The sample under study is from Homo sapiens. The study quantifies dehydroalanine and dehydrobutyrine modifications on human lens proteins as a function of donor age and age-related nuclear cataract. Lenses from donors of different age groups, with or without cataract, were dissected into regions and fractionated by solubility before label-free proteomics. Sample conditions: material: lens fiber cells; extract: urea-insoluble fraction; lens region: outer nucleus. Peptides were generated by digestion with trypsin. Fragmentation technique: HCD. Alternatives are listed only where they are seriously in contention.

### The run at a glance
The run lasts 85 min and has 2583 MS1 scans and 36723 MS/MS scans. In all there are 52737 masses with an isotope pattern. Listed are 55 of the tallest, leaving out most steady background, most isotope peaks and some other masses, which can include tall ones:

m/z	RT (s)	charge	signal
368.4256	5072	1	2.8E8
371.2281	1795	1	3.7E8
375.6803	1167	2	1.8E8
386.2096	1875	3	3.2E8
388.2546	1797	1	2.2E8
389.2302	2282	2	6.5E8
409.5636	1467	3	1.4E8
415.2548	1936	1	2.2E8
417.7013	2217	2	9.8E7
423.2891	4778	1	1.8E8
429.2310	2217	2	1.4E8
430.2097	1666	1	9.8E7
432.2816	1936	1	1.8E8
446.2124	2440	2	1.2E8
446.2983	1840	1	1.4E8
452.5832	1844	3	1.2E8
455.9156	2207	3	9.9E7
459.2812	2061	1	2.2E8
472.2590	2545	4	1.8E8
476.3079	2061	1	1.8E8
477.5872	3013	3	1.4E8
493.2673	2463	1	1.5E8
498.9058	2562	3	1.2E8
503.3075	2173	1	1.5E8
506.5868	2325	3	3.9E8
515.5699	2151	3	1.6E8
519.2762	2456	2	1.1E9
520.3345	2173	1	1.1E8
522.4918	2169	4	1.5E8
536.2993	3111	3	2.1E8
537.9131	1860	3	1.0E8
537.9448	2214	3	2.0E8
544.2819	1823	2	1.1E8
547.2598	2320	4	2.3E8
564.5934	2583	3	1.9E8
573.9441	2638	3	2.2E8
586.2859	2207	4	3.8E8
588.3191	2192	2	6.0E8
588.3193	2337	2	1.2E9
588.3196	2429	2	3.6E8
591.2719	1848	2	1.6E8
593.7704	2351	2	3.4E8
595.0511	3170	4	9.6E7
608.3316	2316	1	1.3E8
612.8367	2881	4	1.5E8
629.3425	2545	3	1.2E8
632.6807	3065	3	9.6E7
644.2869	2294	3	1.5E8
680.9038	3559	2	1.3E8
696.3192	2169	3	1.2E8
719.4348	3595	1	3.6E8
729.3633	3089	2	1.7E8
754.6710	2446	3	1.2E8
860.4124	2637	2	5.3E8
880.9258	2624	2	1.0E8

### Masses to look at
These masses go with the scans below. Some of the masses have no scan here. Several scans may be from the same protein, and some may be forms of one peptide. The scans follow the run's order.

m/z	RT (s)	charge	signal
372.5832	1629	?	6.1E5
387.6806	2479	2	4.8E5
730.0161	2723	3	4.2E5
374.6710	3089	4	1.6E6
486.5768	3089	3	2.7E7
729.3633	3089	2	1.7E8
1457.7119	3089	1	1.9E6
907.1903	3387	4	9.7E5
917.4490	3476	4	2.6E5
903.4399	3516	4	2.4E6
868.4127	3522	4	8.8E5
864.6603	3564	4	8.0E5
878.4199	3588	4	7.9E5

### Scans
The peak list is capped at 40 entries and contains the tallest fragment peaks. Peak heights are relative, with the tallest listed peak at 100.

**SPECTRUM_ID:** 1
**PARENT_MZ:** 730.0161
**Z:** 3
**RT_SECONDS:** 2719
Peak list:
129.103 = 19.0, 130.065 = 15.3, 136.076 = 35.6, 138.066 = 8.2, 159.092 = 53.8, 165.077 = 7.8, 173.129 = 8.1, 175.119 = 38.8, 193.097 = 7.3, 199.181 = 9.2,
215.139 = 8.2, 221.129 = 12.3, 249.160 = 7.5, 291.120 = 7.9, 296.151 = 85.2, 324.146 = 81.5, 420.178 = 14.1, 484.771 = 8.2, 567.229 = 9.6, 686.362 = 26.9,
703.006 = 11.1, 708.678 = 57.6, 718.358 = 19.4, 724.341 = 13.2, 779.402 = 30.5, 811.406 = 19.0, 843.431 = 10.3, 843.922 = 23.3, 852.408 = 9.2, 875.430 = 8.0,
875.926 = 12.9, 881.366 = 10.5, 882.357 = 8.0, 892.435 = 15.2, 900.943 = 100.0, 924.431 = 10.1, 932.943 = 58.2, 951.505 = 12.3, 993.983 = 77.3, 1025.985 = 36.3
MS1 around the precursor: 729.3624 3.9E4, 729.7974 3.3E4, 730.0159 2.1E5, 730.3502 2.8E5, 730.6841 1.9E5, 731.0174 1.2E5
Assignments:
175.119	y1 +R
718.358	y12^2+
811.406	y13^2+ +W
875.926	y14^2+ +E
932.943	y15^2+ +N
1025.985	y16^2+ +W
324.146	b2 +HW
567.229	b4 +NE
881.366	b7 +WGA
686.362	y12-CH4SO^2+
779.402	y13-CH4SO^2+
843.922	y14-CH4SO^2+
900.943	y15-CH4SO^2+
924.431	y15-NH3^2+
993.983	y16-CH4SO^2+
420.178	b3-H2O
296.151	a2
708.678	precursor-CH4SO^3+
724.341	precursor-NH3^3+
159.092	imm W
Suggested sequence: HWNEWGAFQPQ[Deamidated]M[Oxidation]QSLRR - 40%; alternatively HWNEWGAFQPQM[Oxidation]Q[Deamidated]SLRR - 30%; alternatively HWNEWGAFQ[Deamidated]PQM[Oxidation]QSLRR - 15%
Positional isomers that this scan does not fully resolve.
Protein: Beta-crystallin B1 (CRYBB1, P53674)

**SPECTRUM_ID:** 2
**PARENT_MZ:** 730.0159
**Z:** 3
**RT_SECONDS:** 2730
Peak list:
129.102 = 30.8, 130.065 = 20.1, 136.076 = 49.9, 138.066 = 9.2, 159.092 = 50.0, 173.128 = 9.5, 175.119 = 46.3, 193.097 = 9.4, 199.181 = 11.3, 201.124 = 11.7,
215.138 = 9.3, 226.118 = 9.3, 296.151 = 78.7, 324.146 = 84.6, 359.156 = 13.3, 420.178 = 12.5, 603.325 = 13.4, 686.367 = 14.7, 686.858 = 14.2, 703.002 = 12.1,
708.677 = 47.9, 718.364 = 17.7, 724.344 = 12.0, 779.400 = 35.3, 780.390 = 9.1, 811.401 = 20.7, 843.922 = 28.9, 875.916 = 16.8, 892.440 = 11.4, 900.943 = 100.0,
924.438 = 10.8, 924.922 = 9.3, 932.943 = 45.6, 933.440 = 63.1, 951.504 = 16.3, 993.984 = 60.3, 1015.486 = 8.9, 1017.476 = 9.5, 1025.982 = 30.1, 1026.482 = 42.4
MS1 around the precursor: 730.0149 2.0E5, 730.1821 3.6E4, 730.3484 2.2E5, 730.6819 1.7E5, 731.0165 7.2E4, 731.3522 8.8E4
Assignments:
175.119	y1 +R
718.364	y12^2+
811.401	y13^2+ +W
875.916	y14^2+ +E
932.943	y15^2+ +N
1025.982	y16^2+ +W
324.146	b2 +HW
779.400	y13-CH4SO^2+
843.922	y14-CH4SO^2+
900.943	y15-CH4SO^2+
924.438	y15-NH3^2+
993.984	y16-CH4SO^2+
1017.476	y16-NH3^2+
420.178	b3-H2O
296.151	a2
708.677	precursor-CH4SO^3+
173.128	internal SL-CO
201.124	internal SL
226.118	internal QP
159.092	imm W
933.440	y15^2+ isotope
1026.482	y16^2+ isotope
Suggested sequence: HWNEWGAFQPQ[Deamidated]M[Oxidation]QSLRR - 40%; alternatively HWNEWGAFQPQM[Oxidation]Q[Deamidated]SLRR - 35%; alternatively HWNEWGAFQP[Oxidation]Q[Deamidated]MQSLRR - 5%; alternatively HWNEWGAFQ[Deamidated]PQM[Oxidation]QSLRR - 5%
Positional isomers that this scan does not fully resolve.
Protein: Beta-crystallin B1 (CRYBB1, P53674)

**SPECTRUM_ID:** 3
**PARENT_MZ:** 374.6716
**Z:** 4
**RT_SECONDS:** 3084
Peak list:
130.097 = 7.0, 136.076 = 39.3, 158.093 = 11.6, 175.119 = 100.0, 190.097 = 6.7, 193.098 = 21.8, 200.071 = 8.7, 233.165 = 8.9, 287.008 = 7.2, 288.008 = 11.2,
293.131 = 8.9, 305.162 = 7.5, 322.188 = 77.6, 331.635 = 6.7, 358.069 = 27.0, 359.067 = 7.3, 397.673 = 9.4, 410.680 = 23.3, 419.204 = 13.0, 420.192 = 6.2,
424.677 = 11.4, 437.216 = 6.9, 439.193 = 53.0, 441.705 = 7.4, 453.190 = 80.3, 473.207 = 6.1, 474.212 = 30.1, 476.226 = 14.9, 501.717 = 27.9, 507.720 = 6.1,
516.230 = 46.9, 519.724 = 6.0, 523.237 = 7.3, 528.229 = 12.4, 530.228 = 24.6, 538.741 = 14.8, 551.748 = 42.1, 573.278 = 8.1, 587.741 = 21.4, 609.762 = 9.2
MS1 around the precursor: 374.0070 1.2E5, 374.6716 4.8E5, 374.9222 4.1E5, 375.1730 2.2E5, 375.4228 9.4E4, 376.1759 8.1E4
Assignments:
175.119	y1 +R
322.188	y2 +F
437.216	y3 +D
158.093	y1-NH3
305.162	y2-NH3
419.204	y3-H2O
420.192	y3-NH3
476.226	y4-H2O
573.278	y5-H2O
193.098	a2
136.076	imm Y
Suggested sequence: GYQYLLEPGDFR with a potassium ion in place of a proton (+37.956 Da); the site is not settled - 40%
Protein: Beta-crystallin B1 (CRYBB1, P53674), if the peptide is right

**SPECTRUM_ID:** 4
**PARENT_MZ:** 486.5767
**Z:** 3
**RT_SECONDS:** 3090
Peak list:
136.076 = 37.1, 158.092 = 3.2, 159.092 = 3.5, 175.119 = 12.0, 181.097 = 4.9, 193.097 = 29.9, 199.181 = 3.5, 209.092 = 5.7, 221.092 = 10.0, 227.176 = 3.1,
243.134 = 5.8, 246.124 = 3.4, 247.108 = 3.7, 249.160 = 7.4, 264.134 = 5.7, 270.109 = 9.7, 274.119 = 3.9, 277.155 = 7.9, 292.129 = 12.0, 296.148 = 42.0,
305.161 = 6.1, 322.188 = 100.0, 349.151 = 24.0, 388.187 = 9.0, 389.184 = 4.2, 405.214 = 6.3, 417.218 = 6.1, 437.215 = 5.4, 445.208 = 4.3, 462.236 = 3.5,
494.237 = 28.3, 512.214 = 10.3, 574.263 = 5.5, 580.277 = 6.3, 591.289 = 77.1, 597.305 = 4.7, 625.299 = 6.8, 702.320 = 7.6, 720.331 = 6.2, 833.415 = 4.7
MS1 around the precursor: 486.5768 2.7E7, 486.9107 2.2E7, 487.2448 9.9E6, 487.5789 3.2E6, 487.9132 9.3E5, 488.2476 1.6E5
Assignments:
175.119	y1 +R
322.188	y2 +F
437.215	y3 +D
494.237	y4 +G
591.289	y5 +P
296.148	y5^2+
720.331	y6 +E
833.415	y7 +L
221.092	b2 +GY
349.151	b3 +Q
512.214	b4 +Y
625.299	b5 +L
158.092	y1-NH3
305.161	y2-NH3
574.263	y5-NH3
702.320	y6-H2O
193.097	a2
597.305	a5
199.181	internal LL-CO
227.176	internal LL
243.134	internal LE
249.160	internal YL-CO
264.134	internal YQ-CO
270.109	internal PGD
277.155	internal YL
292.129	internal YQ
405.214	internal QYL
136.076	imm Y
Suggested sequence: GYQYLLEPGDFR - 99%
Protein: Beta-crystallin B1 (CRYBB1, P53674)

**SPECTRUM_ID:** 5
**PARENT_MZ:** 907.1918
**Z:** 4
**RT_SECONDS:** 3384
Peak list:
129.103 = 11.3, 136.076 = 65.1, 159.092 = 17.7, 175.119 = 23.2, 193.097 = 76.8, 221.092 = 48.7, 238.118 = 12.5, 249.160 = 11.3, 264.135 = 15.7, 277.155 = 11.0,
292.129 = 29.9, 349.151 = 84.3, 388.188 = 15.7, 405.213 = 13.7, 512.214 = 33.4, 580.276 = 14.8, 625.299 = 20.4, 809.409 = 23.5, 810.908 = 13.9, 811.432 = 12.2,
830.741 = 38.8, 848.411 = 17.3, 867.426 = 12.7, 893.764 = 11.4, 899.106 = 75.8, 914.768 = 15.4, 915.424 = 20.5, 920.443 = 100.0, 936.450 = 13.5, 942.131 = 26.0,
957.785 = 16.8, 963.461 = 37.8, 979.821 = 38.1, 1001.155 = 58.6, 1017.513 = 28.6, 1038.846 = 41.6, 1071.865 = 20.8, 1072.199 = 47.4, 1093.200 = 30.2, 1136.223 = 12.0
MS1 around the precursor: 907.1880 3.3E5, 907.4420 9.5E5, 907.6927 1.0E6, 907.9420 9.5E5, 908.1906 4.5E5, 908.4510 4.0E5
Assignments:
175.119	y1 +R
810.908	y13^2+
830.741	y19^3+
920.443	y22^3+ +PGD
963.461	y23^3+ +E
1001.155	y24^3+ +L
1038.846	y25^3+ +L
1093.200	y26^3+ +Y
221.092	b2 +GY
349.151	b3 +Q
512.214	b4 +Y
625.299	b5 +L
867.426	b7 +LE
193.097	a2
249.160	internal YL-CO
264.135	internal YQ-CO
277.155	internal YL
292.129	internal YQ
405.213	internal QYL
136.076	imm Y
159.092	imm W
Suggested sequence: GYQYLLEPGDFRHWNEWGAFQPQM[Oxidation]QSLRR - 25%; alternatively GYQYLLEPGDFRHWNEW[Oxidation]GAFQPQMQSLRR - 5%
Positional isomers that this scan does not fully resolve.
Protein: Beta-crystallin B1 (CRYBB1, P53674), if the peptide is right

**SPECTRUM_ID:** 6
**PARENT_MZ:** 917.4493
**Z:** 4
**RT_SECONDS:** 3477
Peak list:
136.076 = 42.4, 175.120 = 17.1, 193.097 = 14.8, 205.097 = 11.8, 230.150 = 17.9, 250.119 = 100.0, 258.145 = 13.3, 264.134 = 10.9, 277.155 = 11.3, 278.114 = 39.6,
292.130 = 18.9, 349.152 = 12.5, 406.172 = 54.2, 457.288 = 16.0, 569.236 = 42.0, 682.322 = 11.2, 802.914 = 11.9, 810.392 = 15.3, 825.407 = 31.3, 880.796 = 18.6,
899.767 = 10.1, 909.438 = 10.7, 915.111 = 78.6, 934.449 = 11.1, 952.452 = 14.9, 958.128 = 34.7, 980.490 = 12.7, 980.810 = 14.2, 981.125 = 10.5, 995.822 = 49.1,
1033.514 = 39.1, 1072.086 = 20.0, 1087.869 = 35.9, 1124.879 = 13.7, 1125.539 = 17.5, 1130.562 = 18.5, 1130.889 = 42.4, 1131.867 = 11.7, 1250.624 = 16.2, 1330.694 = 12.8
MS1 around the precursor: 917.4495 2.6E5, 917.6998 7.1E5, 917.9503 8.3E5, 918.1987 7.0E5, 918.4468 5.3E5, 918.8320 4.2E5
Assignments:
175.120	y1 +R
802.914	y13^2+
825.407	y19^3+
915.111	y22^3+ +PGD
958.128	y23^3+ +E
995.822	y24^3+ +L
1033.514	y25^3+ +L
1087.869	y26^3+ +Y
1130.562	y27^3+ +Q
278.114	b2 +[Carbamidomethyl]-GY
406.172	b3 +Q
569.236	b4 +Y
682.322	b5 +L
250.119	a2
264.134	internal YQ-CO
277.155	internal YL
292.130	internal YQ
136.076	imm Y
1130.889	y27^3+ isotope
Suggested sequence: [Carbamidomethyl]-GYQYLLEPGDFRHWNEWGAFQPQMQSLRR - 35%
Protein: Beta-crystallin B1 (CRYBB1, P53674), if the peptide is right

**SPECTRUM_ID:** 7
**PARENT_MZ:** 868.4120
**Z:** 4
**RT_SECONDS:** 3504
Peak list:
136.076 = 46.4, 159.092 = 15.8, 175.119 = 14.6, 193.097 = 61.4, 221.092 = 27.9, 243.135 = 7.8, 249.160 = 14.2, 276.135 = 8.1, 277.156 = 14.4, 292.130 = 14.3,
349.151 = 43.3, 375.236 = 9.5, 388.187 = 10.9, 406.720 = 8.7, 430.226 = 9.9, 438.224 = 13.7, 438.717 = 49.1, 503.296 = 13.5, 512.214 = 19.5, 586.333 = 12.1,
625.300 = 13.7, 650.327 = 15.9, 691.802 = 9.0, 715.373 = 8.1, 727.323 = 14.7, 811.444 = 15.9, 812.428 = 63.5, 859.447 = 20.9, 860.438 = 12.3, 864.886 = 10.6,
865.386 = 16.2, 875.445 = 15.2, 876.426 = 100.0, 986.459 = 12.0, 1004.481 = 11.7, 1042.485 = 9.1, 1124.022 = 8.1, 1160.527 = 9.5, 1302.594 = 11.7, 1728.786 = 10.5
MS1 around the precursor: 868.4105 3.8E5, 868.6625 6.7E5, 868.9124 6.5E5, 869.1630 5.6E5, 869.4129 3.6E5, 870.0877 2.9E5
Compared with scan 4, this peptide measures about 2012.91 Da heavier. Recurring here: that scan's b2, b3, b4, b5 and y1. Shifted by that mass, divided by the ion's charge: scan 4's y5^2+ to 1302.594 (y21^2+ here).
Assignments:
175.119	y1 +R
375.236	y3 +SL
503.296	y4 +Q
650.327	y5 +M[Oxidation]
876.426	y7 +PQ[Deamidated]
438.717	y7^2+
1004.481	y8 +Q
1302.594	y21^2+
221.092	b2 +GY
349.151	b3 +Q
512.214	b4 +Y
625.300	b5 +L
1160.527	b19^2+
586.333	y5-CH4SO
715.373	y6-CH4SO
812.428	y7-CH4SO
406.720	y7-CH4SO^2+
193.097	a2
243.135	internal LE
249.160	internal YL-CO
276.135	internal FQ
277.156	internal YL
292.130	internal YQ
136.076	imm Y
159.092	imm W
Suggested sequence: GYQYLLEPGDFRHWNEWGAFQPQ[Deamidated]M[Oxidation]QSLR - 75%; alternatively GYQYLLEPGDFRHWNEWGAFQ[Deamidated]PQM[Oxidation]QSLR - 10%
Positional isomers that this scan does not fully resolve.
Protein: Beta-crystallin B1 (CRYBB1, P53674)

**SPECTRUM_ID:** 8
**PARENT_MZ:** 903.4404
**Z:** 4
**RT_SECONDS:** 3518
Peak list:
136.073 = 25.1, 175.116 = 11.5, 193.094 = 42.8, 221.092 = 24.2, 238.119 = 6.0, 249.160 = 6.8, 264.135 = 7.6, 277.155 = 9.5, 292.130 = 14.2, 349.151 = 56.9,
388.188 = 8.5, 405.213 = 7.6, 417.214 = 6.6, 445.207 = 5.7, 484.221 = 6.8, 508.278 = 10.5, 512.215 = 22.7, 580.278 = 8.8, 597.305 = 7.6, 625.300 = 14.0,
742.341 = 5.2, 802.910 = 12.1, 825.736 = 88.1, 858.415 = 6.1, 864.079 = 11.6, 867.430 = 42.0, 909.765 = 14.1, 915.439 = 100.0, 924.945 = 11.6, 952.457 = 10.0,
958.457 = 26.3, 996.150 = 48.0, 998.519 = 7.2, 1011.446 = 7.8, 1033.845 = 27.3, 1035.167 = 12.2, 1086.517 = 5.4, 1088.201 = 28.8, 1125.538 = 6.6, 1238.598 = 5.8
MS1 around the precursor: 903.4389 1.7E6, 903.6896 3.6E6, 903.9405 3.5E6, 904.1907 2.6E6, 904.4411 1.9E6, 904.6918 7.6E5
Relative to scan 4, this peptide measures about 2153.02 Da heavier. The peaks in common include that scan's b2, b3, b4 and b5.
Assignments:
508.278	y8^2+
802.910	y13^2+
924.945	y15^2+ +N[Deamidated]E
1086.517	y17^2+ +HW
825.736	y19^3+ +FR
864.079	y20^3+ +D
915.439	y22^3+ +PG
958.457	y23^3+ +E
996.150	y24^3+ +L
1033.845	y25^3+ +L
1088.201	y26^3+ +Y
221.092	b2 +GY
349.151	b3 +Q
512.215	b4 +Y
625.300	b5 +L
867.430	b7 +LE
998.519	y8-NH3
193.094	a2
484.221	a4
597.305	a5
249.160	internal YL-CO
264.135	internal YQ-CO
277.155	internal YL
292.130	internal YQ
405.213	internal QYL
136.073	imm Y
Suggested sequence: GYQYLLEPGDFRHWN[Deamidated]EWGAFQPQMQSLRR - 65%; alternatively GYQYLLEPGDFRHWNEWGAFQPQMQSLRR as its M+1 isotope - 20%
Deamidation and a 13C precursor both add about 1 Da.
Protein: Beta-crystallin B1 (CRYBB1, P53674)

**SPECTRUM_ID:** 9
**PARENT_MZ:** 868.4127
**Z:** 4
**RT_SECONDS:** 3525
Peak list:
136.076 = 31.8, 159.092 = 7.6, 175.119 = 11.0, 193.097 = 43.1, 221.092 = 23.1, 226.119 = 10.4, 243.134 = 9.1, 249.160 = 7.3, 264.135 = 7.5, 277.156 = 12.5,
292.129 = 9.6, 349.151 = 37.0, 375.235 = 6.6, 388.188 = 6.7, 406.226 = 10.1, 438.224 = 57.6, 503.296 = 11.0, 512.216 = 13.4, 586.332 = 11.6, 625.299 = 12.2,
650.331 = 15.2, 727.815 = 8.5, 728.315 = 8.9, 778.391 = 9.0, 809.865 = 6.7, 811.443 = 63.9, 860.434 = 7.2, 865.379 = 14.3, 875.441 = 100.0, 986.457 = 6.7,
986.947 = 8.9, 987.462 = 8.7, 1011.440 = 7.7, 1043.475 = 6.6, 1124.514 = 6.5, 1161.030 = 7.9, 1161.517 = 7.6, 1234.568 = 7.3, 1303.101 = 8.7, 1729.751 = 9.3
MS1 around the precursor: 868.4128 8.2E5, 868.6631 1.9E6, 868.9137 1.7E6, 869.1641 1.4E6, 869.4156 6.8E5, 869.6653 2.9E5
Against scan 4, the neutral mass is about 2012.91 Da heavier. The peaks in common include that scan's b2, b3, b4, b5 and y1.
Assignments:
175.119	y1 +R
375.235	y3 +SL
503.296	y4 +Q
650.331	y5 +M[Oxidation]
778.391	y6 +Q
875.441	y7 +P
438.224	y7^2+
221.092	b2 +GY
349.151	b3 +Q
512.216	b4 +Y
625.299	b5 +L
1161.030	b19^2+
1234.568	b20^2+ +F
586.332	y5-CH4SO
811.443	y7-CH4SO
406.226	y7-CH4SO^2+
193.097	a2
226.119	internal QP
243.134	internal LE
249.160	internal YL-CO
264.135	internal YQ-CO
277.156	internal YL
292.129	internal YQ
136.076	imm Y
159.092	imm W
Suggested sequence: GYQYLLEPGDFRHWN[Deamidated]EWGAFQPQM[Oxidation]QSLR - 65%; alternatively GYQYLLEPGDFRHWNEWGAFQPQM[Oxidation]QSLR as its M+1 isotope - 5%
Deamidation and a 13C precursor both add about 1 Da.
Protein: Beta-crystallin B1 (CRYBB1, P53674), if the peptide is right

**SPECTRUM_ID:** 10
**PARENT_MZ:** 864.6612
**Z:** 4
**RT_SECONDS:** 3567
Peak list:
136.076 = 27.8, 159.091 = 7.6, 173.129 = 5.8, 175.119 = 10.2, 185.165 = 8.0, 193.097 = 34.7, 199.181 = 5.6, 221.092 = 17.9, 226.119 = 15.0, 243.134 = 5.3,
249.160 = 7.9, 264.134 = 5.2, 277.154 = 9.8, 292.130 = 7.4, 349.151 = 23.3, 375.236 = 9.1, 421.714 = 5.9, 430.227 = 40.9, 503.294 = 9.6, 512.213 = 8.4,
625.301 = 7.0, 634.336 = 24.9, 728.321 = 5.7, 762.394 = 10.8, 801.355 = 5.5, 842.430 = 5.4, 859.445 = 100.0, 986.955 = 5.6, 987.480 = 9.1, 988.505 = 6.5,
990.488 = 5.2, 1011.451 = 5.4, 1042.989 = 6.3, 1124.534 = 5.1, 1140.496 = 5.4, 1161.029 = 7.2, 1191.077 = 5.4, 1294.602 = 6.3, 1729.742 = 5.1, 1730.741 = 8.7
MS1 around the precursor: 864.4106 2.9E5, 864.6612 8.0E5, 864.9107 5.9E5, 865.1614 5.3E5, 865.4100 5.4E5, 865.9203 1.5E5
Assignments:
175.119	y1 +R
375.236	y3 +SL
503.294	y4 +Q
634.336	y5 +M
762.394	y6 +Q
859.445	y7 +P
430.227	y7^2+
1294.602	y21^2+
221.092	b2 +GY
349.151	b3 +Q
512.213	b4 +Y
625.301	b5 +L
1161.029	b19^2+
842.430	y7-NH3
421.714	y7-NH3^2+
193.097	a2
226.119	internal QP
243.134	internal LE
249.160	internal YL-CO
264.134	internal YQ-CO
277.154	internal YL
292.130	internal YQ
136.076	imm Y
159.091	imm W
Suggested sequence: GYQYLLEPGDFRHWN[Deamidated]EWGAFQPQMQSLR as its M+1 isotope - 75%; alternatively GYQYLLEPGDFRHWNEWGAFQ[Deamidated]PQMQSLR as its M+1 isotope - 10%
Protein: Beta-crystallin B1 (CRYBB1, P53674)

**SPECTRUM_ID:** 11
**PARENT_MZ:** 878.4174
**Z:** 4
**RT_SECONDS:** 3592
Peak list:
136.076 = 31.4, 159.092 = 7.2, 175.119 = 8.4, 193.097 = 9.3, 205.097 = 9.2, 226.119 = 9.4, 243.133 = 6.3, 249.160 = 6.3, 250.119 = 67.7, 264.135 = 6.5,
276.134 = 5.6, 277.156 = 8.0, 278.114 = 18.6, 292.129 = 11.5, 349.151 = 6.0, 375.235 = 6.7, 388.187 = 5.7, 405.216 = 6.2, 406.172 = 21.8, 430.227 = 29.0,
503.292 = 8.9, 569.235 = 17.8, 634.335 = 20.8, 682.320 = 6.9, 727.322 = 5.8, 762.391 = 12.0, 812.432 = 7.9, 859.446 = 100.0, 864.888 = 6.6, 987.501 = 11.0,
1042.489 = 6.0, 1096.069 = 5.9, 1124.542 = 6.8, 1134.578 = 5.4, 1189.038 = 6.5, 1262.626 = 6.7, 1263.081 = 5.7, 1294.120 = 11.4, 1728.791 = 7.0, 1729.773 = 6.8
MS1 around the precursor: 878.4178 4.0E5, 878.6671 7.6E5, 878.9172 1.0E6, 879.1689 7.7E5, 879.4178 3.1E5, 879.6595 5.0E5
Assignments:
175.119	y1 +R
375.235	y3 +SL
503.292	y4 +Q
634.335	y5 +M
762.391	y6 +Q
859.446	y7 +P
430.227	y7^2+
987.501	y8 +Q
1134.578	y9 +F
1262.626	y11 +GA
278.114	b2 +[Carbamidomethyl]-GY
406.172	b3 +Q
569.235	b4 +Y
682.320	b5 +L
1189.038	b19^2+
250.119	a2
226.119	internal QP
243.133	internal LE
249.160	internal YL-CO
264.135	internal YQ-CO
276.134	internal FQ
277.156	internal YL
292.129	internal YQ
405.216	internal QYL
136.076	imm Y
159.092	imm W
Suggested sequence: [Carbamidomethyl]-GYQYLLEPGDFRHWNEWGAFQPQMQSLR - 75%
Protein: Beta-crystallin B1 (CRYBB1, P53674), if the peptide is right

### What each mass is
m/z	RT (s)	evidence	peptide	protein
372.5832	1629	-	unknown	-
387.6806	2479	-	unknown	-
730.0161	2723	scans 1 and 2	HWNEWGAFQPQ[Deamidated]M[Oxidation]QSLRR (site uncertain)	CRYBB1
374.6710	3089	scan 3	GYQYLLEPGDFR with a potassium ion in place of a proton (+37.956 Da) (unlocalised) (only a guess)	CRYBB1, if the peptide is right
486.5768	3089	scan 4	GYQYLLEPGDFR	CRYBB1
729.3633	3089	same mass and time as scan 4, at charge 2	GYQYLLEPGDFR	CRYBB1
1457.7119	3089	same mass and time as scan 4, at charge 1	GYQYLLEPGDFR	CRYBB1
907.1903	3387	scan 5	GYQYLLEPGDFRHWNEWGAFQPQM[Oxidation]QSLRR (only a guess)	CRYBB1, if the peptide is right
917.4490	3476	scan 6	[Carbamidomethyl]-GYQYLLEPGDFRHWNEWGAFQPQMQSLRR (only a guess)	CRYBB1, if the peptide is right
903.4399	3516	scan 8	GYQYLLEPGDFRHWN[Deamidated]EWGAFQPQMQSLRR (uncertain)	CRYBB1
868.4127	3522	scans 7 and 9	GYQYLLEPGDFRHWNEWGAFQPQ[Deamidated]M[Oxidation]QSLR (site uncertain)	CRYBB1
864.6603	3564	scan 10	GYQYLLEPGDFRHWN[Deamidated]EWGAFQPQMQSLR as its M+1 isotope (uncertain)	CRYBB1
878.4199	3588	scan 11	[Carbamidomethyl]-GYQYLLEPGDFRHWNEWGAFQPQMQSLR (uncertain)	CRYBB1, if the peptide is right

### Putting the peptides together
- Scans 1, 2, 4, 7, 8 and 10: 4 peptides of Beta-crystallin B1 (CRYBB1, P53674). These scans cover residues 203-231 of its 252 residues. Scans 3, 5, 6, 9 and 11 may belong here too.